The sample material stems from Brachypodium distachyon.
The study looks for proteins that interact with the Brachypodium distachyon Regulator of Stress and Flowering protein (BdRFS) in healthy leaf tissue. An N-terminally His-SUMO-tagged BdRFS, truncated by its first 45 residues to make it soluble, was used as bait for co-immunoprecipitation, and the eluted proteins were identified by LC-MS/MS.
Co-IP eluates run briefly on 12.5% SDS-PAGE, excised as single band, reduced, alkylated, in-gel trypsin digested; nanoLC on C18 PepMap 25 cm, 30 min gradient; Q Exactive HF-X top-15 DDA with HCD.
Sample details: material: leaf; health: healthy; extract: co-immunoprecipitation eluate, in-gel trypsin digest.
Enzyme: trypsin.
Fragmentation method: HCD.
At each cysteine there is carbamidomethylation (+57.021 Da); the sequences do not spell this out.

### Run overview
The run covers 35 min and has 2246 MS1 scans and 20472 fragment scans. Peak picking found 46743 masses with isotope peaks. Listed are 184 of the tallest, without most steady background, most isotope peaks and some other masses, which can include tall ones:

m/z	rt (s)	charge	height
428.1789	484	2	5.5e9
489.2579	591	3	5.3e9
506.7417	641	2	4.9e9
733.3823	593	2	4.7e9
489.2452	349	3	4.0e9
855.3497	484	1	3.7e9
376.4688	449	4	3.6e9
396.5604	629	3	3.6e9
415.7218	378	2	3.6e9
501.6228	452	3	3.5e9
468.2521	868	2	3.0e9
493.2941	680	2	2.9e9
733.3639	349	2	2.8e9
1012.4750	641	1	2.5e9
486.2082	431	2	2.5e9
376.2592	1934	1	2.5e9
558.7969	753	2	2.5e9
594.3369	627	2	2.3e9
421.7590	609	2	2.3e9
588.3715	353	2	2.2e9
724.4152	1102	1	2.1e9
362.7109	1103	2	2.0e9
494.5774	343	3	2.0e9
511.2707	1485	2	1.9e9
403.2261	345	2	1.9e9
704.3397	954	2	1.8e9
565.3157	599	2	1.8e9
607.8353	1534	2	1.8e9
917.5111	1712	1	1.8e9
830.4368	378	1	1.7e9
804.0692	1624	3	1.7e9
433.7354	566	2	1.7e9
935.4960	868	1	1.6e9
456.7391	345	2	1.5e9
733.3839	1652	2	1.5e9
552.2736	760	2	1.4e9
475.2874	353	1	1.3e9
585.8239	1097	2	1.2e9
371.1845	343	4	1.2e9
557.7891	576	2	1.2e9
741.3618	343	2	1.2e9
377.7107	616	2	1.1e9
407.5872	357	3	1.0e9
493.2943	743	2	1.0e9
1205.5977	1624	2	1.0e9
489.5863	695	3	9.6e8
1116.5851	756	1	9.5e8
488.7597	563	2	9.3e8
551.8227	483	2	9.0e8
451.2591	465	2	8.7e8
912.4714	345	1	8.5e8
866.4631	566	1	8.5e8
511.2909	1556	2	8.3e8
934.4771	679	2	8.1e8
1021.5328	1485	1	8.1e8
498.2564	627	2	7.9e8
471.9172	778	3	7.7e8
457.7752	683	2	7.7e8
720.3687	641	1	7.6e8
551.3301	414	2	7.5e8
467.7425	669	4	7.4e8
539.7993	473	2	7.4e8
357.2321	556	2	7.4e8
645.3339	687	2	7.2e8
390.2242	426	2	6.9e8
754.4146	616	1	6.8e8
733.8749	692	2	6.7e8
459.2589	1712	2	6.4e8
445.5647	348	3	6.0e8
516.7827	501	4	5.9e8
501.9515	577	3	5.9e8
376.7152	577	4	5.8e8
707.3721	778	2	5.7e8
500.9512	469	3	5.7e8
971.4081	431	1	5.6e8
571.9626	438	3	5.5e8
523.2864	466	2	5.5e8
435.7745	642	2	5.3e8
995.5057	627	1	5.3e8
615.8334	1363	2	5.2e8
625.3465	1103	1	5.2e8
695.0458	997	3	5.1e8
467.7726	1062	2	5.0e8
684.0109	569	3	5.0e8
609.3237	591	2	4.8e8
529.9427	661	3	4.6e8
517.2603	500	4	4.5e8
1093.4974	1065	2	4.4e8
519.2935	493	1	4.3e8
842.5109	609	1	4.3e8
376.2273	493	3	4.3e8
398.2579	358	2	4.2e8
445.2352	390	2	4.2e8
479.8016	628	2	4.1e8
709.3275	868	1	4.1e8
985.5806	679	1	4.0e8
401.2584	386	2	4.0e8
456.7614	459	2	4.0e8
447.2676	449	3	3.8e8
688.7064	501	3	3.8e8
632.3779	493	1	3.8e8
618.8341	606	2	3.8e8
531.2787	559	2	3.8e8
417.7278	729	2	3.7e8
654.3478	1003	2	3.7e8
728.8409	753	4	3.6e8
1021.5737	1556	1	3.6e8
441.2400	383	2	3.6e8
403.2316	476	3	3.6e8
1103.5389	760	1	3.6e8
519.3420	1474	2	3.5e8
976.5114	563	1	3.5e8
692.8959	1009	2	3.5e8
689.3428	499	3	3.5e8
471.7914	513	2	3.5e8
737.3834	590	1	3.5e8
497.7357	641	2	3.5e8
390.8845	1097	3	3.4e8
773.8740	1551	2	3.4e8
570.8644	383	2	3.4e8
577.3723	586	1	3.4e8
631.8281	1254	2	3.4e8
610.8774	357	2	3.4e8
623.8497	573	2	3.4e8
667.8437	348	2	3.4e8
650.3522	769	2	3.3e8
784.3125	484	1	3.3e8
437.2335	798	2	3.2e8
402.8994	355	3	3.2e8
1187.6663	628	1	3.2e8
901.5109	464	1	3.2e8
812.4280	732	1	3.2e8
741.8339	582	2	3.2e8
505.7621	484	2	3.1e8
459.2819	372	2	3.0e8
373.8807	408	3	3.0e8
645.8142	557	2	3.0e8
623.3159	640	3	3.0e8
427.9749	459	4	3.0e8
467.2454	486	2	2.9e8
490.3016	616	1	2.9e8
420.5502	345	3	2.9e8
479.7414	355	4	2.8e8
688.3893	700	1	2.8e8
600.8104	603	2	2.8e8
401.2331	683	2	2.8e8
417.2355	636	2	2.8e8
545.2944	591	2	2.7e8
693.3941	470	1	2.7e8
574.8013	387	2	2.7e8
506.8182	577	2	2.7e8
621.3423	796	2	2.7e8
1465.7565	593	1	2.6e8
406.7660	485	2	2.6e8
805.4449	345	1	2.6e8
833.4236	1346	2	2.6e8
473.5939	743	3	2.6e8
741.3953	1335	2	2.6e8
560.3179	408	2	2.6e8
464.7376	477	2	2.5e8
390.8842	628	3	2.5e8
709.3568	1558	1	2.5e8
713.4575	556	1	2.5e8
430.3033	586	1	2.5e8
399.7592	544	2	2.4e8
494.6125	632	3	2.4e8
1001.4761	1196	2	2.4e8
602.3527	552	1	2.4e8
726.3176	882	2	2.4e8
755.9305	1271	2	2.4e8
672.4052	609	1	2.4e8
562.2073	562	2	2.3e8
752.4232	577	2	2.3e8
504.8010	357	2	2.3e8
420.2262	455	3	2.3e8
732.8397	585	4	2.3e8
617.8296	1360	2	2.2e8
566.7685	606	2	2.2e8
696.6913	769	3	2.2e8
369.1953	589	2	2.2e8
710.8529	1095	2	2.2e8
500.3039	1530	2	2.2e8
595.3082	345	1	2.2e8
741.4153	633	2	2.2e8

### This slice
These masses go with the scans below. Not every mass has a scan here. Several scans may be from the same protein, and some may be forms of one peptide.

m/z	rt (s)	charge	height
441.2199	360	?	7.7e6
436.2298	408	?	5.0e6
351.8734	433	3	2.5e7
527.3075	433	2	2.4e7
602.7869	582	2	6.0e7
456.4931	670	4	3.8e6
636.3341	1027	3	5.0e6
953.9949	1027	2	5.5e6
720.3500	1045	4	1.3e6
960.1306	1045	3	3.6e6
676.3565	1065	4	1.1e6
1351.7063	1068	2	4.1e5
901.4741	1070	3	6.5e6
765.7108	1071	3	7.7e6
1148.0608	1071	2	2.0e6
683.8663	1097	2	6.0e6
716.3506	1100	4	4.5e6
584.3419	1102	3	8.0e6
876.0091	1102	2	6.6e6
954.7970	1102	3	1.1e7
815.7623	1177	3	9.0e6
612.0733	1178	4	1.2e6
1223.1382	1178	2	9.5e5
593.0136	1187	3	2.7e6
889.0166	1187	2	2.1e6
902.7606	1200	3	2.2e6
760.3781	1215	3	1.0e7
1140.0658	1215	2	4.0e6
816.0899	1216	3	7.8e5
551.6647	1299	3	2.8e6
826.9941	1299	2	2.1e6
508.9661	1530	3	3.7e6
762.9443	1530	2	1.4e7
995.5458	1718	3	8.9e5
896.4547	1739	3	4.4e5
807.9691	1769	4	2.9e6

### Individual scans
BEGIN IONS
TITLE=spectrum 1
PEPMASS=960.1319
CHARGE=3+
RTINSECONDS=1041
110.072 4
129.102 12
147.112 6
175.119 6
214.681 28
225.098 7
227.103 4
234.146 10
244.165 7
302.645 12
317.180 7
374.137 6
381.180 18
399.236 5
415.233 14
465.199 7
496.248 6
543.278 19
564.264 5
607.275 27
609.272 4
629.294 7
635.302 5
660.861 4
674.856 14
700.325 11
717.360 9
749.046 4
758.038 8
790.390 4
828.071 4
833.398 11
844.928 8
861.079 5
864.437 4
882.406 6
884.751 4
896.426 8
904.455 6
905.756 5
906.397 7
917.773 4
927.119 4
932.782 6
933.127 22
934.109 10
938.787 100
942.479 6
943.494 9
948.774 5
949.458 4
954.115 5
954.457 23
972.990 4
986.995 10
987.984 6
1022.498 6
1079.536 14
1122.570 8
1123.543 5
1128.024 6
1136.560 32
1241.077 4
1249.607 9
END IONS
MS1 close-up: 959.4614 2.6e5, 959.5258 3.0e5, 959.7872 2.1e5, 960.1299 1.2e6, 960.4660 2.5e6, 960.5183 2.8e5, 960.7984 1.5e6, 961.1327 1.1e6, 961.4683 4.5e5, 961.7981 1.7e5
Ions assigned:
147.11 → y(1)
234.15 → y(2)
381.18 → y(3)
607.28 → y(5)
906.40 → y(8)
399.24 → b(3)
717.36 → b(6)
864.44 → b(7)
674.86 → b(11)++
844.93 → b(15)++
987.00 → b(17)++
1022.50 → b(18)++
1079.54 → b(19)++
1136.56 → b(20)++
1249.61 → b(22)++
129.10 → y(1)-H2O
317.18 → y(3)-CH4SO
543.28 → y(5)-CH4SO
496.25 → b(4)-NH3
1128.02 → b(20)-NH3++
1241.08 → b(22)-NH3++
954.12 → prec-H2O+++
954.46 → prec-NH3+++
374.14 → internal-PEM[Oxidation]
110.07 → immonium H
Peptide candidates:
* RLENFGFIQSRPGGEFHANNPEM[Oxidation]SK | confident
Protein: glutamate synthase (ferredoxin) (LOC100827937, I1GRK9)

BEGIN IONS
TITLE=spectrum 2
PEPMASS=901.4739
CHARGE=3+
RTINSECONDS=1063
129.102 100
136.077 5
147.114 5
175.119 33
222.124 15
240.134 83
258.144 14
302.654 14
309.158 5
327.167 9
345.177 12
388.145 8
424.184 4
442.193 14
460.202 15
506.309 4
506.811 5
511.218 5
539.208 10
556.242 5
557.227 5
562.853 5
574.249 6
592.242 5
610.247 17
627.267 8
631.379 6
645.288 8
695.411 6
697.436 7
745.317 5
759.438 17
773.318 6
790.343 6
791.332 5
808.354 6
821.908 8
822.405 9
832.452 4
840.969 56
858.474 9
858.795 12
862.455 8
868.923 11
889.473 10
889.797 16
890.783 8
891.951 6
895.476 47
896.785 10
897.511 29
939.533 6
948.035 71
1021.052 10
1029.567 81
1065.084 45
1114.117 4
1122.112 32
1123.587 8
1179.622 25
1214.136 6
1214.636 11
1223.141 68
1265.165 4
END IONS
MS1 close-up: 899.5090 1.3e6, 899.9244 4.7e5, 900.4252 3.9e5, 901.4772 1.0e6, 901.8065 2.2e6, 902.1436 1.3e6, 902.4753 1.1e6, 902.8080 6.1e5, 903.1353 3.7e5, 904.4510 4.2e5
Ions assigned:
175.12 → y(1)
697.44 → y(6)
506.31 → y(9)++
562.85 → y(10)++
631.38 → y(11)++
695.41 → y(12)++
759.44 → y(13)++
840.97 → y(14)++
897.51 → y(15)++
948.04 → y(16)++
1029.57 → y(17)++
1065.08 → y(18)++
1122.11 → y(19)++
1179.62 → y(20)++
1223.14 → y(21)++
258.14 → b(2)
345.18 → b(3)
460.20 → b(4)
574.25 → b(5)
645.29 → b(6)
808.35 → b(7)
832.45 → y(14)-NH3++
939.53 → y(16)-NH3++
1021.05 → y(17)-NH3++
1214.14 → y(21)-H2O++
1214.64 → y(21)-NH3++
240.13 → b(2)-H2O
327.17 → b(3)-H2O
442.19 → b(4)-H2O
556.24 → b(5)-H2O
557.23 → b(5)-NH3
627.27 → b(6)-H2O
790.34 → b(7)-H2O
895.48 → prec-H2O+++
388.15 → internal-SDNA
136.08 → immonium Y
506.81 → y(9)++ M+1
Peptide candidates:
* EKSDNAYTIYQQHLASRPVNVLR | confident
Protein: glutamate synthase (ferredoxin) (LOC100827937, I1GRK9)

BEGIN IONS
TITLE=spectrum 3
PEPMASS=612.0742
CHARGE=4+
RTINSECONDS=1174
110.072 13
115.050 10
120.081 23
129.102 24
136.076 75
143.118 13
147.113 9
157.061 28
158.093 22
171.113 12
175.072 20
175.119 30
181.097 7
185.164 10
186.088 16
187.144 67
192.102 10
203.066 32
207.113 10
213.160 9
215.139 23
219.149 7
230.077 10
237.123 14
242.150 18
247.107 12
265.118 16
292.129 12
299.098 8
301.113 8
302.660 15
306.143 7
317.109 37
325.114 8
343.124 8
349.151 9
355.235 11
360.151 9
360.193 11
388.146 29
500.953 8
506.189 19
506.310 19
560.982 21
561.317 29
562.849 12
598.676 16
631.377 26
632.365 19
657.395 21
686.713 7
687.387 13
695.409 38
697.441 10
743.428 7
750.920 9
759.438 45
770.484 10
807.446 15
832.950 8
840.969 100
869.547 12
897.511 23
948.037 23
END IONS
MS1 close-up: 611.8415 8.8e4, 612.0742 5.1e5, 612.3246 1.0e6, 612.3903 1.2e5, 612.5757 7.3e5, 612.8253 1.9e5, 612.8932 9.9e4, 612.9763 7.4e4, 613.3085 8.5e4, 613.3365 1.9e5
Against scan 2, this peptide measures about 257.13 Da lighter. Shared peaks include that scan's y(9)++, y(10)++, y(11)++, y(12)++, y(13)++, y(14)++, y(15)++ and y(16)++. Shifted by that mass: scan 2's b(4) to 203.07 (b(2) here), b(5) to 317.11 (b(3) here), b(6) to 388.15 (b(4) here).
Ions assigned:
175.12 → y(1)
697.44 → y(6)
506.31 → y(9)++
562.85 → y(10)++
631.38 → y(11)++
695.41 → y(12)++
759.44 → y(13)++
840.97 → y(14)++
560.98 → y(14)+++
897.51 → y(15)++
598.68 → y(15)+++
948.04 → y(16)++
632.37 → y(16)+++
686.71 → y(17)+++
203.07 → b(2)
317.11 → b(3)
388.15 → b(4)
158.09 → y(1)-NH3
750.92 → y(13)-NH3++
299.10 → b(3)-H2O
175.07 → a(2)
360.15 → a(4)
185.16 → internal-VL-CO
186.09 → internal-NA
187.14 → internal-TI-CO
213.16 → internal-VL
215.14 → internal-TI
230.08 → internal-DN
237.12 → internal-YT-CO
247.11 → internal-YT-H2O
265.12 → internal-YT
292.13 → internal-YQ
301.11 → internal-DNA
349.15 → internal-NAY
110.07 → immonium H
136.08 → immonium Y
561.32 → y(14)+++ M+1
Peptide candidates:
* SDNAYTIYQQHLASRPVNVLR | confident
Protein: glutamate synthase (ferredoxin) (LOC100827937, I1GRK9)

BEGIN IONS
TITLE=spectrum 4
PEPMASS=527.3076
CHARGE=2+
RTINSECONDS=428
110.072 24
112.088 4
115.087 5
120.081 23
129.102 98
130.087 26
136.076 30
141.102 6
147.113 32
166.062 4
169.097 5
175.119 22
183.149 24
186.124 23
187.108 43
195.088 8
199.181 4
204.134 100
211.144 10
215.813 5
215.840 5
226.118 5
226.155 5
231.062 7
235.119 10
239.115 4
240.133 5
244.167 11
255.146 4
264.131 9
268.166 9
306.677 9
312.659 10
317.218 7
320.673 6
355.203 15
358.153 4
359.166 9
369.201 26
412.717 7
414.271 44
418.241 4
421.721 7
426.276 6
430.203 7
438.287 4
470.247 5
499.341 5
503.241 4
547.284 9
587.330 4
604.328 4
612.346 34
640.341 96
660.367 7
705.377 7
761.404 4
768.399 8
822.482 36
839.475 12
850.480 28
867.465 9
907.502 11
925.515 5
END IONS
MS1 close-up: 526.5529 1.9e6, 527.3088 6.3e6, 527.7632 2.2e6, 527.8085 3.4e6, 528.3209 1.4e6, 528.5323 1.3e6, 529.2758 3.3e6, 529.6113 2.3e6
Ions assigned:
147.11 → y(1)
204.13 → y(2)
317.22 → y(3)
414.27 → y(4)
426.28 → y(8)++
359.17 → b(3)
430.20 → b(4)
264.13 → b(5)++
640.34 → b(6)
320.67 → b(6)++
369.20 → b(7)++
850.48 → b(8)
907.50 → b(9)
129.10 → y(1)-H2O
130.09 → y(1)-NH3
186.12 → y(2)-H2O
187.11 → y(2)-NH3
612.35 → a(6)
822.48 → a(8)
141.10 → internal-AP-CO
169.10 → internal-AP
183.15 → internal-PI-CO
211.14 → internal-PI
268.17 → internal-PIG
112.09 → immonium R-NH3
Peptide candidates:
* SDRAPIPIGK | confident
Protein: glutamate synthase (ferredoxin) (LOC100827937, I1GRK9)

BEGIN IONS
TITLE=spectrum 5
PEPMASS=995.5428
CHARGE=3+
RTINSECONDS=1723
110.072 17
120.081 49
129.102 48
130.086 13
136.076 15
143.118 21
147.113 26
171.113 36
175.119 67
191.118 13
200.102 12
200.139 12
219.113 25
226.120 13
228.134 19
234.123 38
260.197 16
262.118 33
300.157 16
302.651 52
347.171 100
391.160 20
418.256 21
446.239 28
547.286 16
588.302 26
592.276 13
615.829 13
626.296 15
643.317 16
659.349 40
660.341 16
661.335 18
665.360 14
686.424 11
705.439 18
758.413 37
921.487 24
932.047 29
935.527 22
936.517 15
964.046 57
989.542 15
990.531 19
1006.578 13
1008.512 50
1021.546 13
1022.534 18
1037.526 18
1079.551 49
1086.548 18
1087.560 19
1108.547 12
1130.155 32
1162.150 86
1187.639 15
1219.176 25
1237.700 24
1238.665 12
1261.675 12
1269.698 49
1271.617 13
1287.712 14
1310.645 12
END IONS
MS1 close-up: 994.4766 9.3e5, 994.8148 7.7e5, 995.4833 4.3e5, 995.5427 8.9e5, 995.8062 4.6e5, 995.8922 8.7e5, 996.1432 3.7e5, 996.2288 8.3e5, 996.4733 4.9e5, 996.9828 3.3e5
Ions assigned:
175.12 → y(1)
686.42 → y(6)
1261.68 → y(11)
964.05 → y(17)++
1021.55 → y(18)++
1162.15 → y(21)++
1219.18 → y(22)++
1269.70 → y(23)++
219.11 → b(2)
347.17 → b(3)
446.24 → b(4)
547.29 → b(5)
661.34 → b(6)
932.05 → y(17)-CH4SO++
643.32 → b(6)-H2O
191.12 → a(2)
989.54 → prec-NH3+++
300.16 → internal-AID
120.08 → immonium F
Peptide candidates:
* FAQVTNPAIDPLREGLVM[Oxidation]SLEVNIGKR with an M+1 precursor | fairly confident
Protein: glutamate synthase (ferredoxin) (LOC100827937, I1GRK9)

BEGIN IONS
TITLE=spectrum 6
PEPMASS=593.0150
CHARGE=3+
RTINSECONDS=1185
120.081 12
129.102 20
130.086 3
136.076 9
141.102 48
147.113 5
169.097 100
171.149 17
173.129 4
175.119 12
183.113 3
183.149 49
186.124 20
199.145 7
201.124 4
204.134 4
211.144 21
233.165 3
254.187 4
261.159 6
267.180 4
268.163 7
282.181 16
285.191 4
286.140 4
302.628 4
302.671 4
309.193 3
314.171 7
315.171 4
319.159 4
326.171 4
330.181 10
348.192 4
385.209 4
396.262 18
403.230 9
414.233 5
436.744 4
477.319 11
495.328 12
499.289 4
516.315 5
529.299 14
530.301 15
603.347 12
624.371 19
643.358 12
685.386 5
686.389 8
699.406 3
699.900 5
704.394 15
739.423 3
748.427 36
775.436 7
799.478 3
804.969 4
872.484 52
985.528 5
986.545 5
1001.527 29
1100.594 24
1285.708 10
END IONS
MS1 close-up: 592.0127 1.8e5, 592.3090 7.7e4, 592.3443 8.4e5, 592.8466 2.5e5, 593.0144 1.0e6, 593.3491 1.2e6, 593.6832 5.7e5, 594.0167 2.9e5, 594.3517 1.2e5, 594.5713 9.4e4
Ions assigned:
175.12 → y(1)
403.23 → y(3)
516.32 → y(4)
603.35 → y(5)
704.39 → y(6)
775.44 → y(7)
872.48 → y(8)
436.74 → y(8)++
1001.53 → y(9)
1100.59 → y(10)
1285.71 → y(12)
643.36 → y(12)++
699.90 → y(13)++
748.43 → y(14)++
804.97 → y(15)++
169.10 → b(2)
282.18 → b(3)
499.29 → y(4)-NH3
686.39 → y(6)-H2O
739.42 → y(14)-H2O++
141.10 → a(2)
254.19 → a(3)
173.13 → internal-SI-CO
183.11 → internal-SI-H2O
183.15 → internal-PI-CO
186.12 → internal-GK
201.12 → internal-SI
211.14 → internal-PI
268.16 → internal-PIG
285.19 → internal-GKV
326.17 → internal-VEP
396.26 → internal-PIGK
414.23 → internal-GKVE
495.33 → internal-PIGKV
624.37 → internal-PIGKVE
Peptide candidates:
* APIPIGKVEPATSIVER | confident
Protein: glutamate synthase (ferredoxin) (LOC100827937, I1GRK9)

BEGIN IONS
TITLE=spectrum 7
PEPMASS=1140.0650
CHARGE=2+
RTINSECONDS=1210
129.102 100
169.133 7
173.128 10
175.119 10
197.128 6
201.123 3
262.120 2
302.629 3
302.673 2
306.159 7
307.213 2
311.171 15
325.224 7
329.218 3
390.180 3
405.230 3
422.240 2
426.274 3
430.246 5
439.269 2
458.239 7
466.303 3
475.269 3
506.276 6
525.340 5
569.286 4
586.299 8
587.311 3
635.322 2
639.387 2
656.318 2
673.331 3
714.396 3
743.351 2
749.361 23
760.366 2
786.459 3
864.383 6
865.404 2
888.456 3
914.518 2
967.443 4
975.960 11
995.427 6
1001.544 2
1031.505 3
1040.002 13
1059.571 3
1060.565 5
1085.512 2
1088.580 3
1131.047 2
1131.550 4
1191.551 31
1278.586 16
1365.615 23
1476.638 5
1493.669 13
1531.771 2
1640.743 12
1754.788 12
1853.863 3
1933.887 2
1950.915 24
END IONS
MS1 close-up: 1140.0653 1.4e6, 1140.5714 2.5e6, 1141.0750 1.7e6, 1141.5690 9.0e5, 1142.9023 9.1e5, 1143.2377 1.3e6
Ions assigned:
175.12 → y(1)
306.16 → y(2)
405.23 → y(3)
506.28 → y(4)
635.32 → y(5)
749.36 → y(6)
864.38 → y(7)
995.43 → y(8)
1191.55 → y(10)
1278.59 → y(11)
1365.62 → y(12)
1493.67 → y(13)
1640.74 → y(14)
1754.79 → y(15)
1853.86 → y(16)
1950.92 → y(17)
975.96 → y(17)++
1040.00 → y(18)++
201.12 → b(2)
329.22 → b(3)
426.27 → b(4)
525.34 → b(5)
639.39 → b(6)
786.46 → b(7)
914.52 → b(8)
1001.54 → b(9)
1088.58 → b(10)
1476.64 → y(13)-NH3
1933.89 → y(17)-NH3
967.44 → y(17)-NH3++
1031.51 → y(18)-NH3++
173.13 → a(2)
1131.05 → prec-H2O++
1131.55 → prec-NH3++
169.13 → internal-PV-CO
197.13 → internal-PV
262.12 → internal-NF
311.17 → internal-PVN
325.22 → internal-KPV
390.18 → internal-NFQ
439.27 → internal-KPVN
458.24 → internal-PVNF
586.30 → internal-PVNFQ
673.33 → internal-PVNFQS
Peptide candidates:
* SIKPVNFQSSPVMDNETVMR | confident
Protein: glutamate synthase (ferredoxin) (LOC100827937, I1GRK9)

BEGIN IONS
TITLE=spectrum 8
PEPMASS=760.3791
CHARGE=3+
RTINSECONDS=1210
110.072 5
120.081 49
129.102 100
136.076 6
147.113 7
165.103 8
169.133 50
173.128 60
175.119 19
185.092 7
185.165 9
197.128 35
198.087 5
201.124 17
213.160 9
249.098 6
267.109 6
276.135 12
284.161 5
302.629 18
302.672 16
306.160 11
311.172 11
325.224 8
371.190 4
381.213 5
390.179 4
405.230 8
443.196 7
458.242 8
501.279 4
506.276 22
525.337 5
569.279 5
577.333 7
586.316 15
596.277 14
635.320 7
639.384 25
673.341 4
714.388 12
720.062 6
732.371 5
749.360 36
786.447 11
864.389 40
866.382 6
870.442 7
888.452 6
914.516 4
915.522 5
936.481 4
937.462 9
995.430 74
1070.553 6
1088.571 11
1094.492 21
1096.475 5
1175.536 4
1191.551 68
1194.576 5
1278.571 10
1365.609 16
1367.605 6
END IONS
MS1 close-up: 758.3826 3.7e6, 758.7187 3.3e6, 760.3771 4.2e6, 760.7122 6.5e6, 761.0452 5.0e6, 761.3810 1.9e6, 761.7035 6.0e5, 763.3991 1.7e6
Same neutral mass as scan 7, in a different charge state and at about the same time. Recurring here: scan 7's y(4), y(5), y(6), y(7), y(8), y(10), y(11) and y(12).
Ions assigned:
175.12 → y(1)
306.16 → y(2)
405.23 → y(3)
506.28 → y(4)
635.32 → y(5)
749.36 → y(6)
864.39 → y(7)
995.43 → y(8)
1094.49 → y(9)
1191.55 → y(10)
596.28 → y(10)++
1278.57 → y(11)
1365.61 → y(12)
201.12 → b(2)
525.34 → b(5)
639.38 → b(6)
786.45 → b(7)
914.52 → b(8)
501.28 → b(9)++
1088.57 → b(10)
1070.55 → b(10)-H2O
173.13 → a(2)
169.13 → internal-PV-CO
185.09 → internal-SP
197.13 → internal-PV
276.14 → internal-FQ
284.16 → internal-SPV
311.17 → internal-PVN
325.22 → internal-KPV
371.19 → internal-SSPV
390.18 → internal-NFQ
443.20 → internal-PVMD
458.24 → internal-PVNF
120.08 → immonium F
915.52 → b(8) M+1
Peptide candidates:
* SIKPVNFQSSPVMDNETVMR | confident
Protein: glutamate synthase (ferredoxin) (LOC100827937, I1GRK9)

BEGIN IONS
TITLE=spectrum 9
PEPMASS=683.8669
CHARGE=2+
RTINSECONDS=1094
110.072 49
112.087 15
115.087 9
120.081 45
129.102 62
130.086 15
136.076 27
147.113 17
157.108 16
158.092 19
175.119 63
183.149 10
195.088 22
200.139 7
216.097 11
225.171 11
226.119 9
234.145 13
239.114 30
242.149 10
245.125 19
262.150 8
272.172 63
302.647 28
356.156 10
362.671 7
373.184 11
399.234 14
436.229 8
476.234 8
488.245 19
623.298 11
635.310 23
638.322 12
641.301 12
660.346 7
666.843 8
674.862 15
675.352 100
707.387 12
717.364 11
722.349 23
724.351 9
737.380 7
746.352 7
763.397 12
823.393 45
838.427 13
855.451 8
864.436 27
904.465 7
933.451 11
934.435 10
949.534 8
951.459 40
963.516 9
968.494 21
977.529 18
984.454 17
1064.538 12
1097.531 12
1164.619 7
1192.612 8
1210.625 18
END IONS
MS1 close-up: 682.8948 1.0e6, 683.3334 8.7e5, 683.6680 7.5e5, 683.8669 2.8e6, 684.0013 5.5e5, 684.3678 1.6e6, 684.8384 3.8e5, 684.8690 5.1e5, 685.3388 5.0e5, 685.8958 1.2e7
Against scan 1, this peptide measures about 1511.65 Da lighter. The peaks in common include scan 1's b(3), b(6) and b(7).
Ions assigned:
175.12 → y(1)
262.15 → y(2)
707.39 → y(6)
968.49 → y(8)
1097.53 → y(9)
1210.63 → y(10)
399.23 → b(3)
660.35 → b(5)
717.36 → b(6)
864.44 → b(7)
977.53 → b(8)
1192.61 → b(10)
157.11 → y(1)-H2O
158.09 → y(1)-NH3
245.13 → y(2)-NH3
373.18 → y(3)-NH3
951.46 → y(8)-NH3
476.23 → y(8)-NH3++
1164.62 → a(10)
674.86 → prec-H2O++
675.35 → prec-NH3++
112.09 → immonium R-NH3
120.08 → immonium F
Peptide candidates:
* RLENFGFIQSR | confident
Protein: glutamate synthase (ferredoxin) (LOC100827937, I1GRK9)

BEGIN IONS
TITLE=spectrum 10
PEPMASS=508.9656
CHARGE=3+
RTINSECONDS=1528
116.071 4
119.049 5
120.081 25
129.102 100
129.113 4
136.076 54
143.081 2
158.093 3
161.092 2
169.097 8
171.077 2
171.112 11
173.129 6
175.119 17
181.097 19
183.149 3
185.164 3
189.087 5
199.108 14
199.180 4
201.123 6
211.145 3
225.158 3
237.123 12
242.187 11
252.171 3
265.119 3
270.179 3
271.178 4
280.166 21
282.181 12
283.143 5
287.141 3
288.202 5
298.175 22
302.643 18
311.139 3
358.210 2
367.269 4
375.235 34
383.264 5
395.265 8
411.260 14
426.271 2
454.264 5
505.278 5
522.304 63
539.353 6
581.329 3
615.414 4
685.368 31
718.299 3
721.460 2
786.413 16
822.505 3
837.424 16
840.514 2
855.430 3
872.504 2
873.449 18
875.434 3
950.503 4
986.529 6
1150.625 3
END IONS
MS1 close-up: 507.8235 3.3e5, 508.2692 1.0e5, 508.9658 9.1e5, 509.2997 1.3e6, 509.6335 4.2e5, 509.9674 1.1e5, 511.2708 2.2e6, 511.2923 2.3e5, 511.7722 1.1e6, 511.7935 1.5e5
Ions assigned:
175.12 → y(1)
288.20 → y(2)
375.24 → y(3)
522.30 → y(4)
685.37 → y(5)
786.41 → y(6)
873.45 → y(7)
986.53 → y(8)
242.19 → b(2)
539.35 → b(5)
270.18 → b(5)++
840.51 → b(8)
158.09 → y(1)-NH3
271.18 → y(2)-NH3
358.21 → y(3)-NH3
505.28 → y(4)-NH3
855.43 → y(7)-H2O
225.16 → b(2)-NH3
721.46 → b(7)-H2O
822.51 → b(8)-H2O
161.09 → internal-ST-CO
171.08 → internal-ST-H2O
171.11 → internal-PT-CO
173.13 → internal-TV-CO
181.10 → internal-PT-H2O
189.09 → internal-ST
199.11 → internal-PT
201.12 → internal-TV
237.12 → internal-TY-CO
265.12 → internal-TY
280.17 → internal-PTV-H2O
283.14 → internal-YF-CO
298.18 → internal-PTV
311.14 → internal-YF
411.26 → internal-PTVL
426.27 → internal-KPTV
120.08 → immonium F
129.11 → immonium R
136.08 → immonium Y
Peptide candidates:
* LKPTVLSTYFSIR | confident
Protein: glutamate synthase (ferredoxin) (LOC100827937, I1GRK9)

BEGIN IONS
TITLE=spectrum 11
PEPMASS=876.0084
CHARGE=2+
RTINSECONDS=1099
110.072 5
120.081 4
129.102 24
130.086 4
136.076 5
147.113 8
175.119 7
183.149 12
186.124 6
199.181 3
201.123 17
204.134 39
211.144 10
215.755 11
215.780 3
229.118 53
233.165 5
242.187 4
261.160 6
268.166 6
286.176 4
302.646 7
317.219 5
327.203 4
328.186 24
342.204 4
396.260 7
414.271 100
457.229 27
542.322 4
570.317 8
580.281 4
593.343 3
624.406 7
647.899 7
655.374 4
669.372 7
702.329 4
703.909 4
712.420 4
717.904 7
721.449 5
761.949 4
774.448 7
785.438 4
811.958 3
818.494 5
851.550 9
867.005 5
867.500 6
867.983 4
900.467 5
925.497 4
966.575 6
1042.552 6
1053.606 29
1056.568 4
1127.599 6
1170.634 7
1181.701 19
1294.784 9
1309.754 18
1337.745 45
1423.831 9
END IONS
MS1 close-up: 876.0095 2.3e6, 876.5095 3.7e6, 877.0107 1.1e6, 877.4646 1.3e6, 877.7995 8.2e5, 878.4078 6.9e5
Compared with scan 4, the neutral mass is about 697.40 Da heavier. The peaks in common include scan 4's y(1), y(2), y(3) and y(4). Shifted by that mass, divided by the ion's charge: that scan's b(3) to 1056.57 (b(9) here), b(4) to 1127.60 (b(10) here), b(6) to 1337.75 (b(12) here), b(6)++ to 669.37 (b(12)++ here), b(7)++ to 717.90 (b(13)++ here).
Ions assigned:
147.11 → y(1)
204.13 → y(2)
317.22 → y(3)
414.27 → y(4)
624.41 → y(6)
851.55 → y(8)
966.58 → y(9)
1053.61 → y(10)
1181.70 → y(11)
1294.78 → y(12)
647.90 → y(12)++
1423.83 → y(13)
712.42 → y(13)++
761.95 → y(14)++
818.49 → y(15)++
229.12 → b(2)
328.19 → b(3)
457.23 → b(4)
570.32 → b(5)
785.44 → b(7)
900.47 → b(8)
1056.57 → b(9)
1127.60 → b(10)
1337.75 → b(12)
669.37 → b(12)++
717.90 → b(13)++
774.45 → b(14)++
129.10 → y(1)-H2O
130.09 → y(1)-NH3
186.12 → y(2)-H2O
396.26 → y(4)-H2O
703.91 → y(13)-NH3++
201.12 → a(2)
542.32 → a(5)
1309.75 → a(12)
867.01 → prec-H2O++
867.50 → prec-NH3++
183.15 → internal-PI-CO
211.14 → internal-PI
242.19 → internal-LK
268.17 → internal-PIG
342.20 → internal-LVE
Peptide candidates:
* DLVELKSDRAPIPIGK | confident
Protein: glutamate synthase (ferredoxin) (LOC100827937, I1GRK9)

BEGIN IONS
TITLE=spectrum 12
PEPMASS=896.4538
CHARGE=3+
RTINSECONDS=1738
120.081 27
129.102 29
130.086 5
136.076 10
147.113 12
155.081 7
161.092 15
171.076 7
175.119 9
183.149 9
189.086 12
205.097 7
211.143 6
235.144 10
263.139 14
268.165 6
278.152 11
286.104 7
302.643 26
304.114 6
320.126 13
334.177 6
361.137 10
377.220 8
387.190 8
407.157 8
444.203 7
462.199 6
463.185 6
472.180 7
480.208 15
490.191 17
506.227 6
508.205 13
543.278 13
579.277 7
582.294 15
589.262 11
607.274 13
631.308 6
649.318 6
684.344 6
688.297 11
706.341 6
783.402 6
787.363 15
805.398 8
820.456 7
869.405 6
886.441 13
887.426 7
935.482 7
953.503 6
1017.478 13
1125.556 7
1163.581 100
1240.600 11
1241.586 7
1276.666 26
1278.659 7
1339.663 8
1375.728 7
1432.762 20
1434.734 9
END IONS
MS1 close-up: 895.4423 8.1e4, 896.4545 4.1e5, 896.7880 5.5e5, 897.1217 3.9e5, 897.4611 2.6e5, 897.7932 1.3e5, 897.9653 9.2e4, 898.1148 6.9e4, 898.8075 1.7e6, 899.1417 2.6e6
Ions assigned:
147.11 → y(1)
278.15 → y(2)
377.22 → y(3)
820.46 → y(7)
935.48 → y(8)
1163.58 → y(10)
582.29 → y(10)++
1276.67 → y(11)
1375.73 → y(12)
1432.76 → y(13)
189.09 → b(2)
304.11 → b(3)
361.14 → b(4)
508.21 → b(5)
607.27 → b(6)
869.41 → b(8)
129.10 → y(1)-H2O
130.09 → y(1)-NH3
171.08 → b(2)-H2O
286.10 → b(3)-H2O
490.19 → b(5)-H2O
589.26 → b(6)-H2O
161.09 → a(2)
480.21 → a(5)
579.28 → a(6)
183.15 → internal-IP-CO
205.10 → internal-GF
211.14 → internal-IP
235.14 → internal-VY-CO
263.14 → internal-VY
320.13 → internal-DGF
334.18 → internal-YVA
387.19 → internal-VASE
407.16 → internal-SDGF
688.30 → internal-PMDESK
120.08 → immonium F
136.08 → immonium Y
Peptide candidates:
* TSDGFVYVASEVGVIPMDESKVVMK | confident
Protein: glutamate synthase (ferredoxin) (LOC100827937, I1GRK9)

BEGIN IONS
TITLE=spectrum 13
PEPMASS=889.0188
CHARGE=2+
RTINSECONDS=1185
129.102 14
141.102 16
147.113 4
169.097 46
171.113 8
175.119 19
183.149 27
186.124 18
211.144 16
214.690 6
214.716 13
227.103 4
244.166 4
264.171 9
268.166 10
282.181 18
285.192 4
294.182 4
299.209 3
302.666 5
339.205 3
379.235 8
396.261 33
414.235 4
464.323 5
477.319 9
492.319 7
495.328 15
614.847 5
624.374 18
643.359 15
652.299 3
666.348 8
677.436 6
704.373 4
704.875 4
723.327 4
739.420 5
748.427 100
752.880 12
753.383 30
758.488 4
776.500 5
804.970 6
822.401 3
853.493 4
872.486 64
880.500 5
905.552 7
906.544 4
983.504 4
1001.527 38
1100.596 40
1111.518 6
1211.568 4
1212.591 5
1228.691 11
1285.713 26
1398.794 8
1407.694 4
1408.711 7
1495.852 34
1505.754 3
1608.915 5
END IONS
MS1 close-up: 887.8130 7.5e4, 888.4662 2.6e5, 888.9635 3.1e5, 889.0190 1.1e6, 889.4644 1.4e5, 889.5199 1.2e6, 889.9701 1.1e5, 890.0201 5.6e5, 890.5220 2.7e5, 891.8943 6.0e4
Same neutral mass as scan 6, at another charge and at about the same time. Shared peaks include scan 6's y(1), y(8), y(9), y(10), y(12), y(12)++, y(14)++ and y(15)++.
Ions assigned:
175.12 → y(1)
872.49 → y(8)
1001.53 → y(9)
1100.60 → y(10)
1228.69 → y(11)
614.85 → y(11)++
1285.71 → y(12)
643.36 → y(12)++
1398.79 → y(13)
1495.85 → y(14)
748.43 → y(14)++
804.97 → y(15)++
853.49 → y(16)++
169.10 → b(2)
282.18 → b(3)
379.24 → b(4)
492.32 → b(5)
677.44 → b(7)
776.50 → b(8)
905.55 → b(9)
739.42 → y(14)-H2O++
264.17 → b(3)-H2O
758.49 → b(8)-H2O
141.10 → a(2)
464.32 → a(5)
880.50 → prec-NH3++
171.11 → internal-IG
183.15 → internal-PI-CO
186.12 → internal-GK
211.14 → internal-PI
227.10 → internal-EP
268.17 → internal-PIG
285.19 → internal-GKV
299.21 → internal-IGK
396.26 → internal-PIGK
414.24 → internal-GKVE
495.33 → internal-PIGKV
624.37 → internal-PIGKVE
Peptide candidates:
* APIPIGKVEPATSIVER | confident
Protein: glutamate synthase (ferredoxin) (LOC100827937, I1GRK9)

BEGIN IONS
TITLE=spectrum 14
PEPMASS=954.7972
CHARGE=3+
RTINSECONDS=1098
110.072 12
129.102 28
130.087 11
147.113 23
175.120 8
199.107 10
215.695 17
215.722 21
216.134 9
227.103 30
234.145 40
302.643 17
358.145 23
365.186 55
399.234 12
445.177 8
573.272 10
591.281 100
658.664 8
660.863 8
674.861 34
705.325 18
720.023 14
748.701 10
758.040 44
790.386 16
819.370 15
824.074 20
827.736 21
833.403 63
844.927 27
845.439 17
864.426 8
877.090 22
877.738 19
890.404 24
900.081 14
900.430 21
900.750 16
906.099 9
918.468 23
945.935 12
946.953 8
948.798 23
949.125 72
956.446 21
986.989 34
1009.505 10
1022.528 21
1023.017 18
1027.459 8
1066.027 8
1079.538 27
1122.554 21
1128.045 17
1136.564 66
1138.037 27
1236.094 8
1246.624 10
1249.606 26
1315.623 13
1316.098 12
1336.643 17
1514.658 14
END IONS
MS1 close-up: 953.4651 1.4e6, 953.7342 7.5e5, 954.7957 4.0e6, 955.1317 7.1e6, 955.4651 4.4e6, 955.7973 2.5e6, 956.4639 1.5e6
Against scan 1, the neutral mass is about 16.00 Da lighter. Shared peaks include that scan's b(11)++, b(15)++, b(17)++, b(19)++, b(20)++, b(22)++, y(1) and y(2). Shifted by that mass: that scan's y(3) to 365.19, y(5) to 591.28, y(8) to 890.40.
Ions assigned:
147.11 → y(1)
234.15 → y(2)
365.19 → y(3)
591.28 → y(5)
705.33 → y(6)
819.37 → y(7)
890.40 → y(8)
1027.46 → y(9)
1514.66 → y(14)
399.23 → b(3)
864.43 → b(7)
674.86 → b(11)++
844.93 → b(15)++
918.47 → b(16)++
986.99 → b(17)++
1022.53 → b(18)++
1079.54 → b(19)++
1136.56 → b(20)++
1249.61 → b(22)++
129.10 → y(1)-H2O
130.09 → y(1)-NH3
216.13 → y(2)-H2O
573.27 → y(5)-H2O
1128.05 → b(20)-NH3++
948.80 → prec-H2O+++
949.13 → prec-NH3+++
199.11 → internal-PE-CO
227.10 → internal-PE
358.15 → internal-PEM
445.18 → internal-PEMS
110.07 → immonium H
Peptide candidates:
* RLENFGFIQSRPGGEFHANNPEMSK | confident
Protein: glutamate synthase (ferredoxin) (LOC100827937, I1GRK9)

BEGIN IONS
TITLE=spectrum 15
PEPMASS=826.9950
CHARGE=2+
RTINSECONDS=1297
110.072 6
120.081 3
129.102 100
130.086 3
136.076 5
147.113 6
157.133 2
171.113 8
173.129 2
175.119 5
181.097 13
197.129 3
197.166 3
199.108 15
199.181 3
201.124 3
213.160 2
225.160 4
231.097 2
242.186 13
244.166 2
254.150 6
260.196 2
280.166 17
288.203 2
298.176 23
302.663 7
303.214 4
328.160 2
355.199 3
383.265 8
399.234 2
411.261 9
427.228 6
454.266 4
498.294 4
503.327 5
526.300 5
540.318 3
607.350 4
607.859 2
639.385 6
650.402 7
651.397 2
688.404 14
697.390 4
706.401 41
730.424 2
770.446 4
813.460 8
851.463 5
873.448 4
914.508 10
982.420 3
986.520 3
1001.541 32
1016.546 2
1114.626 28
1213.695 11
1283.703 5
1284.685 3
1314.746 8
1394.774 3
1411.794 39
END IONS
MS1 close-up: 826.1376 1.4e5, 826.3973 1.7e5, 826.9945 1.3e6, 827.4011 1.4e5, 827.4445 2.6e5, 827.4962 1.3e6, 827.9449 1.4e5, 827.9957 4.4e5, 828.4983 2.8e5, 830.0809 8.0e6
Relative to scan 10, this peptide measures about 128.10 Da heavier. The peaks in common include scan 10's b(2). Shifted by that mass: that scan's y(1) to 303.21 (y(2) here), y(3) to 503.33 (y(4) here), y(4) to 650.40 (y(5) here), y(5) to 813.46 (y(6) here), y(6) to 914.51 (y(7) here).
Ions assigned:
147.11 → y(1)
303.21 → y(2)
503.33 → y(4)
650.40 → y(5)
813.46 → y(6)
914.51 → y(7)
1001.54 → y(8)
1114.63 → y(9)
1213.70 → y(10)
607.35 → y(10)++
1314.75 → y(11)
1411.79 → y(12)
706.40 → y(12)++
770.45 → y(13)++
242.19 → b(2)
129.10 → y(1)-H2O
130.09 → y(1)-NH3
1394.77 → y(12)-NH3
697.39 → y(12)-H2O++
225.16 → b(2)-NH3
171.11 → internal-PT-CO
173.13 → internal-TV-CO
181.10 → internal-PT-H2O
199.11 → internal-PT
201.12 → internal-TV
213.16 → internal-VL
280.17 → internal-PTV-H2O
298.18 → internal-PTV
411.26 → internal-PTVL
498.29 → internal-PTVLS
120.08 → immonium F
136.08 → immonium Y
Peptide candidates:
* LKPTVLSTYFSIRK | confident
Protein: glutamate synthase (ferredoxin) (LOC100827937, I1GRK9)

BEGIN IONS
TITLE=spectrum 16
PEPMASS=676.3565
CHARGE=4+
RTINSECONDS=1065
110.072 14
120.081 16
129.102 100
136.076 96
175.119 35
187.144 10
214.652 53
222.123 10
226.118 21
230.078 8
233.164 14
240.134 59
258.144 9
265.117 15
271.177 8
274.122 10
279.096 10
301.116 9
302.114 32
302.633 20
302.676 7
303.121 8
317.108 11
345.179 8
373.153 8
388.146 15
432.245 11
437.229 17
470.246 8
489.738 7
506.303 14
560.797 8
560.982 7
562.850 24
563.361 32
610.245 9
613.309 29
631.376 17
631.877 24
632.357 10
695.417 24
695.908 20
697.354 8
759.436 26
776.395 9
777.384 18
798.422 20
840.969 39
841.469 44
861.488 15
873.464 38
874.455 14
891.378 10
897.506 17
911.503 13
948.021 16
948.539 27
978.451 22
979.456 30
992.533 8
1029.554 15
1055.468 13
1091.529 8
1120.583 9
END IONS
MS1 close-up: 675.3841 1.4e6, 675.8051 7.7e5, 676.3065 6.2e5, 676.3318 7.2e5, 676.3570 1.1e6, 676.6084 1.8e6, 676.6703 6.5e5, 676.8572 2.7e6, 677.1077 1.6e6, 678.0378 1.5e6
Same neutral mass as scan 2, in a different charge state and at about the same time. Recurring here: that scan's y(10)++, y(11)++, y(12)++, y(13)++, y(14)++, y(15)++, y(16)++ and y(17)++.
Ions assigned:
175.12 → y(1)
506.30 → y(9)++
562.85 → y(10)++
631.38 → y(11)++
695.42 → y(12)++
759.44 → y(13)++
840.97 → y(14)++
560.98 → y(14)+++
897.51 → y(15)++
948.02 → y(16)++
632.36 → y(16)+++
1029.55 → y(17)++
258.14 → b(2)
345.18 → b(3)
271.18 → y(2)-NH3
240.13 → b(2)-H2O
891.38 → b(8)-H2O
301.12 → internal-DNA
317.11 → internal-SDN
388.15 → internal-SDNA
110.07 → immonium H
136.08 → immonium Y
631.88 → y(11)++ M+1
841.47 → y(14)++ M+1
Peptide candidates:
* EKSDNAYTIYQQHLASRPVNVLR | confident
Protein: glutamate synthase (ferredoxin) (LOC100827937, I1GRK9)

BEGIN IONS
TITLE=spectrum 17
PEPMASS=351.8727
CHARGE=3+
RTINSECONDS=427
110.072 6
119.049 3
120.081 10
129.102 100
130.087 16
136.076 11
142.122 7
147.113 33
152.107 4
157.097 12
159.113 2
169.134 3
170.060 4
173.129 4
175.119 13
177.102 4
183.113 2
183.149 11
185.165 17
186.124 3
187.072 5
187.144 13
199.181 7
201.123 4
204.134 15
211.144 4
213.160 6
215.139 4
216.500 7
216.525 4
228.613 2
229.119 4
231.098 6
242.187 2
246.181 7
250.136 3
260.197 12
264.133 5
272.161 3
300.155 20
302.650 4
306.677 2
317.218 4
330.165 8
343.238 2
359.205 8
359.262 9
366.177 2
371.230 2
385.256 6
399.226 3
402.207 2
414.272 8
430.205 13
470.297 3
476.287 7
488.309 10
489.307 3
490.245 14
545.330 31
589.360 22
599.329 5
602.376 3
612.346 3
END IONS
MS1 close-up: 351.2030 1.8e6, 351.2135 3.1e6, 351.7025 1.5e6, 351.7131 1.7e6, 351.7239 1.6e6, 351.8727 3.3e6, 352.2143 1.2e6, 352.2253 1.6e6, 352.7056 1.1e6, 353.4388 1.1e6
Same neutral mass as scan 4, in a different charge state and at about the same time. Shared peaks include scan 4's b(4), b(5)++, y(1), y(2), y(3) and y(4).
Ions assigned:
147.11 → y(1)
204.13 → y(2)
317.22 → y(3)
159.11 → y(3)++
414.27 → y(4)
430.21 → b(4)
264.13 → b(5)++
129.10 → y(1)-H2O
130.09 → y(1)-NH3
186.12 → y(2)-H2O
402.21 → a(4)
Peptide candidates:
* SDRAPIPIGK | confident
Protein: glutamate synthase (ferredoxin) (LOC100827937, I1GRK9)

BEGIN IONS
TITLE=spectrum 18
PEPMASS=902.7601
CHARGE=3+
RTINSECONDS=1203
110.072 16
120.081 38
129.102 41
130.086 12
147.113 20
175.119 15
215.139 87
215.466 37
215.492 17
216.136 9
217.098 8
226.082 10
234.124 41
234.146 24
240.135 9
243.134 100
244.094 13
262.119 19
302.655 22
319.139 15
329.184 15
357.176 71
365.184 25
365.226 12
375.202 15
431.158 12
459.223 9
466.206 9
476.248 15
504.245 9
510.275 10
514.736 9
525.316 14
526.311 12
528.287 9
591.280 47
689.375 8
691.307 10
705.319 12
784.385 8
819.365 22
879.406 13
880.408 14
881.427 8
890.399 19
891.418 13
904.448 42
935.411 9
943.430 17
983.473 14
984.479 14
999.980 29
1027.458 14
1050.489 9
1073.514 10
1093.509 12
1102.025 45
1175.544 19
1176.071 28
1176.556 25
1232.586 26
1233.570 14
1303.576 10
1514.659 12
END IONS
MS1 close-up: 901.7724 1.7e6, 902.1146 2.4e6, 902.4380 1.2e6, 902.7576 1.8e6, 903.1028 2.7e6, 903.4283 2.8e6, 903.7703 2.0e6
Compared with scan 14, the neutral mass is about 156.11 Da lighter. The peaks in common include scan 14's y(2), y(3), y(5), y(6), y(7), y(8), y(9) and y(14).
Ions assigned:
147.11 → y(1)
234.15 → y(2)
365.18 → y(3)
591.28 → y(5)
705.32 → y(6)
819.37 → y(7)
890.40 → y(8)
1027.46 → y(9)
1303.58 → y(11)
1514.66 → y(14)
879.41 → y(16)++
943.43 → y(17)++
999.98 → y(18)++
1073.51 → y(19)++
1102.03 → y(20)++
1175.54 → y(21)++
1232.59 → y(22)++
243.13 → b(2)
357.18 → b(3)
504.25 → b(4)
129.10 → y(1)-H2O
130.09 → y(1)-NH3
216.14 → y(2)-H2O
1093.51 → y(20)-NH3++
691.31 → b(6)-NH3
215.14 → a(2)
329.18 → a(3)
476.25 → a(4)
226.08 → internal-EN-H2O
234.12 → internal-NF-CO
244.09 → internal-EN
262.12 → internal-NF
319.14 → internal-NFG
466.21 → internal-NFGF
110.07 → immonium H
120.08 → immonium F
Peptide candidates:
* LENFGFIQSRPGGEFHANNPEMSK | confident
Protein: glutamate synthase (ferredoxin) (LOC100827937, I1GRK9)

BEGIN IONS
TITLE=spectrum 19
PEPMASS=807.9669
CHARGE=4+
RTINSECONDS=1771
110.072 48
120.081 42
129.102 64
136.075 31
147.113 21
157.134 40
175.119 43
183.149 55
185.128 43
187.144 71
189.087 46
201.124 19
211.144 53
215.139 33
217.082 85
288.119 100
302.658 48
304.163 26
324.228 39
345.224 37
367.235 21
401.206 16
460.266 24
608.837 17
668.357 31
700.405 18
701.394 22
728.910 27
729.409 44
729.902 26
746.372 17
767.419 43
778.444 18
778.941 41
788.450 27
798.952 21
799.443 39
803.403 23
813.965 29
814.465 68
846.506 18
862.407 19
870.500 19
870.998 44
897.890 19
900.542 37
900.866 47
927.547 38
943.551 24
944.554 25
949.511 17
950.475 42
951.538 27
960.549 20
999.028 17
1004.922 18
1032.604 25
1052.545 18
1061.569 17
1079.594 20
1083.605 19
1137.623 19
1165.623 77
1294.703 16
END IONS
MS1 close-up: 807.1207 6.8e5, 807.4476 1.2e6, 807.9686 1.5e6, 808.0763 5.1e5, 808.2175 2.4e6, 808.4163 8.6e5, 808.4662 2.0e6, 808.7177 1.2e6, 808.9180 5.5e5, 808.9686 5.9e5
Ions assigned:
175.12 → y(1)
345.22 → y(3)
701.39 → y(6)
814.47 → y(7)
951.54 → y(8)
1079.59 → y(9)
608.84 → y(10)++
729.41 → y(13)++
778.94 → y(14)++
871.00 → y(16)++
927.55 → y(17)++
1032.60 → y(19)++
900.54 → y(25)+++
943.55 → y(26)+++
1004.92 → y(28)+++
217.08 → b(2)
288.12 → b(3)
401.21 → b(4)
1052.55 → b(10)
1165.62 → b(11)
189.09 → a(2)
1137.62 → a(11)
157.13 → internal-AL-CO
183.15 → internal-IP-CO
185.13 → internal-AL
211.14 → internal-IP
324.23 → internal-IPI
110.07 → immonium H
Peptide candidates:
* SEALEPTRPAIPILLAVGAIHQHLIQN[Deamidated]GLR | fairly confident
Protein: glutamate synthase (ferredoxin) (LOC100827937, I1GRK9)

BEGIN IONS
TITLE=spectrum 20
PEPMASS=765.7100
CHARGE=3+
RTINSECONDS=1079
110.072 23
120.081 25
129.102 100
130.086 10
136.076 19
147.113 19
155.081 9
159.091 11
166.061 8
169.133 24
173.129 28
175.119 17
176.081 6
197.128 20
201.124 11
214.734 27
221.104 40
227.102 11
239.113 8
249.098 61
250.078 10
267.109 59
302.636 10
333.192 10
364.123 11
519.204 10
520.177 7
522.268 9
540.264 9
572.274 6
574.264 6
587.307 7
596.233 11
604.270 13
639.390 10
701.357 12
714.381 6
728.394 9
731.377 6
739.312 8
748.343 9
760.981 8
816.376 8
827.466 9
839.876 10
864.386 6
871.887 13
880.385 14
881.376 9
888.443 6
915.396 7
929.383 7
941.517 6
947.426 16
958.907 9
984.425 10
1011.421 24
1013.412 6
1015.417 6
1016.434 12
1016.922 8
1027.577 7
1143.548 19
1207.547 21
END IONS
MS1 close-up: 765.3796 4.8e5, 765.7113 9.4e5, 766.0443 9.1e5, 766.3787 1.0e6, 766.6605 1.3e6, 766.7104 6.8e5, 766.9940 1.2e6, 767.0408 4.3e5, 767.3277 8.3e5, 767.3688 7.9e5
Against scan 8, the neutral mass is about 15.99 Da heavier. Shared peaks include that scan's b(2), b(6) and y(1). Shifted by that mass, divided by the ion's charge: that scan's y(4) to 522.27, y(7) to 880.39, y(8) to 1011.42, y(10) to 1207.55, y(10)++ to 604.27.
Ions assigned:
175.12 → y(1)
522.27 → y(4)
880.39 → y(7)
1011.42 → y(8)
1207.55 → y(10)
604.27 → y(10)++
201.12 → b(2)
639.39 → b(6)
701.36 → y(6)-CH4SO
947.43 → y(8)-CH4SO
1143.55 → y(10)-CH4SO
572.27 → y(10)-CH4SO++
173.13 → a(2)
120.08 → immonium F
Peptide candidates:
* SIKPVNFQSSPVMDNETVM[Oxidation]R | fairly confident
Protein: glutamate synthase (ferredoxin) (LOC100827937, I1GRK9)

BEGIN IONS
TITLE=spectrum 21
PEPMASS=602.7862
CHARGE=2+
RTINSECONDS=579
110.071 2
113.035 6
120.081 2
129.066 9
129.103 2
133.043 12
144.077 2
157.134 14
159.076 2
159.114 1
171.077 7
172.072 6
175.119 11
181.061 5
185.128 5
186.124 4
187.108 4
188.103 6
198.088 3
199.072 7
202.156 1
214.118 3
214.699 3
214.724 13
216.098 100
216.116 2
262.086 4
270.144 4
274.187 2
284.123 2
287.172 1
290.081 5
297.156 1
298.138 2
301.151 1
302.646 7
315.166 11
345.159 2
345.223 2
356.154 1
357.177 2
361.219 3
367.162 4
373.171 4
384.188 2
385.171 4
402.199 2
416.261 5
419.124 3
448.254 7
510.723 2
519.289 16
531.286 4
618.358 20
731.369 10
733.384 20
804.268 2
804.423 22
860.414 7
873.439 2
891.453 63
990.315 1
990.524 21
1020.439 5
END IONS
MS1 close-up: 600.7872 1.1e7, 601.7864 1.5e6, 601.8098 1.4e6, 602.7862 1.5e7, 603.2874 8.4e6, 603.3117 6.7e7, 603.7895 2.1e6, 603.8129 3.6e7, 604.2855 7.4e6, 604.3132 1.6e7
Ions assigned:
175.12 → y(1)
274.19 → y(2)
345.22 → y(3)
416.26 → y(4)
531.29 → y(5)
731.37 → y(7)
860.41 → y(8)
1020.44 → y(9)
510.72 → y(9)++
185.13 → b(2)
345.16 → b(3)
157.13 → a(2)
133.04 → immonium C(cam)
Peptide candidates:
* ALCEEADAAVR | fairly confident
Protein: glutamate synthase (ferredoxin) (LOC100827937, I1GRK9)

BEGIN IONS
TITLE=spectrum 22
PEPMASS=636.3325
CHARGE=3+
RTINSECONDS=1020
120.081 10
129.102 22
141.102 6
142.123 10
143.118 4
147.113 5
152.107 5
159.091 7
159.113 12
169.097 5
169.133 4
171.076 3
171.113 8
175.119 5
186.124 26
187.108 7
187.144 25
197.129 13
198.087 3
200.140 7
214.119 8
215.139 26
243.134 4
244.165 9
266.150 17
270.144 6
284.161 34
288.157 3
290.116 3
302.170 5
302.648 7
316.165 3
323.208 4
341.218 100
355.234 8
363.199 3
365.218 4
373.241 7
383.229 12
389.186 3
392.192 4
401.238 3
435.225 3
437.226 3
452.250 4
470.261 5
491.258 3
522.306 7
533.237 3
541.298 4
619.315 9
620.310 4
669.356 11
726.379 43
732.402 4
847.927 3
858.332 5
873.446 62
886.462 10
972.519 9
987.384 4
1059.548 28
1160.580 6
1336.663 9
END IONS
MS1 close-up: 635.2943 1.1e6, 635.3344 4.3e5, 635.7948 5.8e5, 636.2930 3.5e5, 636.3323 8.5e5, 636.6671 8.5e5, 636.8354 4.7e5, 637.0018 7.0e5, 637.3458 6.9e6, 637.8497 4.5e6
Ions assigned:
175.12 → y(1)
363.20 → y(3)
491.26 → y(4)
619.32 → y(5)
732.40 → y(6)
620.31 → y(10)++
1336.66 → y(11)
214.12 → b(2)
186.12 → a(2)
159.09 → immonium W
Peptide candidates:
* NVASAKPYGTWLQQSTR | fairly confident
Protein: glutamate synthase (ferredoxin) (LOC100827937, I1GRK9)

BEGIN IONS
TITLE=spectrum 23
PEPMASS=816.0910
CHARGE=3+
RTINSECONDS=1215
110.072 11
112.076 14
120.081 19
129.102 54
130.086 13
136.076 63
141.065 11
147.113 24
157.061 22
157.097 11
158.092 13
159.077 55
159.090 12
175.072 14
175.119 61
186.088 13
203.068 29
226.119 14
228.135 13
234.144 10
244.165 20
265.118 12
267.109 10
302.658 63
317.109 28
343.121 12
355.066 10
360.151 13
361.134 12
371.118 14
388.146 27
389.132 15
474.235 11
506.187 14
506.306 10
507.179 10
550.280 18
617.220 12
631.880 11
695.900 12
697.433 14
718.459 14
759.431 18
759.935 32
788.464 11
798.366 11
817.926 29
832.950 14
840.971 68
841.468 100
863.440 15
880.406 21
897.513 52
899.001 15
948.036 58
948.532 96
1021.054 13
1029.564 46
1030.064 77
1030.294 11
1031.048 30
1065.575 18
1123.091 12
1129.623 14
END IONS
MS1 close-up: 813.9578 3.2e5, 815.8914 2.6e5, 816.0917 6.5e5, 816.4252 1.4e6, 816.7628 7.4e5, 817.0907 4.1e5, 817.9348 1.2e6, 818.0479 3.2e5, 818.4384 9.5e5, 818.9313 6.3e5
Ions assigned:
175.12 → y(1)
697.43 → y(6)
506.31 → y(9)++
759.43 → y(13)++
840.97 → y(14)++
897.51 → y(15)++
948.04 → y(16)++
1029.56 → y(17)++
203.07 → b(2)
317.11 → b(3)
388.15 → b(4)
158.09 → y(1)-NH3
1021.05 → y(17)-NH3++
371.12 → b(4)-NH3
175.07 → a(2)
360.15 → a(4)
110.07 → immonium H
136.08 → immonium Y
759.94 → y(13)++ M+1
841.47 → y(14)++ M+1
948.53 → y(16)++ M+1
1030.06 → y(17)++ M+1
Peptide candidates:
* SDNAYTIYQQHLASRPVNVLR with an M+1 precursor | tentative
* SDNAYTIYQQ[Deamidated]HLASRPVNVLR | doubtful
Protein: glutamate synthase (ferredoxin) (LOC100827937, I1GRK9), if the peptide is right

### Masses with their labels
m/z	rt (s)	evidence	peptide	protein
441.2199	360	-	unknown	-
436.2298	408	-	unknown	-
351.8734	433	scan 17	SDRAPIPIGK	glutamate synthase (ferredoxin) (I1GRK9)
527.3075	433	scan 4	SDRAPIPIGK	glutamate synthase (ferredoxin) (I1GRK9)
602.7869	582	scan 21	ALCEEADAAVR	glutamate synthase (ferredoxin) (I1GRK9)
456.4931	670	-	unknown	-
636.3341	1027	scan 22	NVASAKPYGTWLQQSTR	glutamate synthase (ferredoxin) (I1GRK9)
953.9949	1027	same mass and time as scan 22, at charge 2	NVASAKPYGTWLQQSTR	glutamate synthase (ferredoxin) (I1GRK9)
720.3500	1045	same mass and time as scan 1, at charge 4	RLENFGFIQSRPGGEFHANNPEM[Oxidation]SK	glutamate synthase (ferredoxin) (I1GRK9)
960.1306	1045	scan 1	RLENFGFIQSRPGGEFHANNPEM[Oxidation]SK	glutamate synthase (ferredoxin) (I1GRK9)
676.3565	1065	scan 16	EKSDNAYTIYQQHLASRPVNVLR	glutamate synthase (ferredoxin) (I1GRK9)
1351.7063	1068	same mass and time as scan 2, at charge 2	EKSDNAYTIYQQHLASRPVNVLR	glutamate synthase (ferredoxin) (I1GRK9)
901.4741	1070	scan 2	EKSDNAYTIYQQHLASRPVNVLR	glutamate synthase (ferredoxin) (I1GRK9)
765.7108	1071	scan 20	SIKPVNFQSSPVMDNETVM[Oxidation]R	glutamate synthase (ferredoxin) (I1GRK9)
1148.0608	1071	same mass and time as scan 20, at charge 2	SIKPVNFQSSPVMDNETVM[Oxidation]R	glutamate synthase (ferredoxin) (I1GRK9)
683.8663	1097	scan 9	RLENFGFIQSR	glutamate synthase (ferredoxin) (I1GRK9)
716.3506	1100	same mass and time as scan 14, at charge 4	RLENFGFIQSRPGGEFHANNPEMSK	glutamate synthase (ferredoxin) (I1GRK9)
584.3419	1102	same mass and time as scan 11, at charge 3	DLVELKSDRAPIPIGK	glutamate synthase (ferredoxin) (I1GRK9)
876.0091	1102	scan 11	DLVELKSDRAPIPIGK	glutamate synthase (ferredoxin) (I1GRK9)
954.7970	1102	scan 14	RLENFGFIQSRPGGEFHANNPEMSK	glutamate synthase (ferredoxin) (I1GRK9)
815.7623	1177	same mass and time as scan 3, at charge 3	SDNAYTIYQQHLASRPVNVLR	glutamate synthase (ferredoxin) (I1GRK9)
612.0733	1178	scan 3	SDNAYTIYQQHLASRPVNVLR	glutamate synthase (ferredoxin) (I1GRK9)
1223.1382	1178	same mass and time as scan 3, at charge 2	SDNAYTIYQQHLASRPVNVLR	glutamate synthase (ferredoxin) (I1GRK9)
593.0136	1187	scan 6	APIPIGKVEPATSIVER	glutamate synthase (ferredoxin) (I1GRK9)
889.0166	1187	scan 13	APIPIGKVEPATSIVER	glutamate synthase (ferredoxin) (I1GRK9)
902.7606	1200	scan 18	LENFGFIQSRPGGEFHANNPEMSK	glutamate synthase (ferredoxin) (I1GRK9)
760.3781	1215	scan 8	SIKPVNFQSSPVMDNETVMR	glutamate synthase (ferredoxin) (I1GRK9)
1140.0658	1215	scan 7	SIKPVNFQSSPVMDNETVMR	glutamate synthase (ferredoxin) (I1GRK9)
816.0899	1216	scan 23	SDNAYTIYQQHLASRPVNVLR with an M+1 precursor (only a guess)	glutamate synthase (ferredoxin) (I1GRK9), if the peptide is right
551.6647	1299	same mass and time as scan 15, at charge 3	LKPTVLSTYFSIRK	glutamate synthase (ferredoxin) (I1GRK9)
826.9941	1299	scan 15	LKPTVLSTYFSIRK	glutamate synthase (ferredoxin) (I1GRK9)
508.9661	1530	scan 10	LKPTVLSTYFSIR	glutamate synthase (ferredoxin) (I1GRK9)
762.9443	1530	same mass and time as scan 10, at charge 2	LKPTVLSTYFSIR	glutamate synthase (ferredoxin) (I1GRK9)
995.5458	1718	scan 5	FAQVTNPAIDPLREGLVM[Oxidation]SLEVNIGKR with an M+1 precursor	glutamate synthase (ferredoxin) (I1GRK9)
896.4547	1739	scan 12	TSDGFVYVASEVGVIPMDESKVVMK	glutamate synthase (ferredoxin) (I1GRK9)
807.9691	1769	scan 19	SEALEPTRPAIPILLAVGAIHQHLIQN[Deamidated]GLR	glutamate synthase (ferredoxin) (I1GRK9)

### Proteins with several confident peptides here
- Scans 1, 2, 3, 4, 5, 6, 7, 8, 9, 10, 11, 12, 13, 14, 15, 16, 17, 18, 19, 20, 21 and 22: 16 peptides of glutamate synthase (ferredoxin) (LOC100827937, I1GRK9). These scans cover residues 451-475, 502-538, 592-618, 653-666, 678-688, 700-729, 874-898 and 906-954 of its 1608 residues. Scan 23 may belong here too.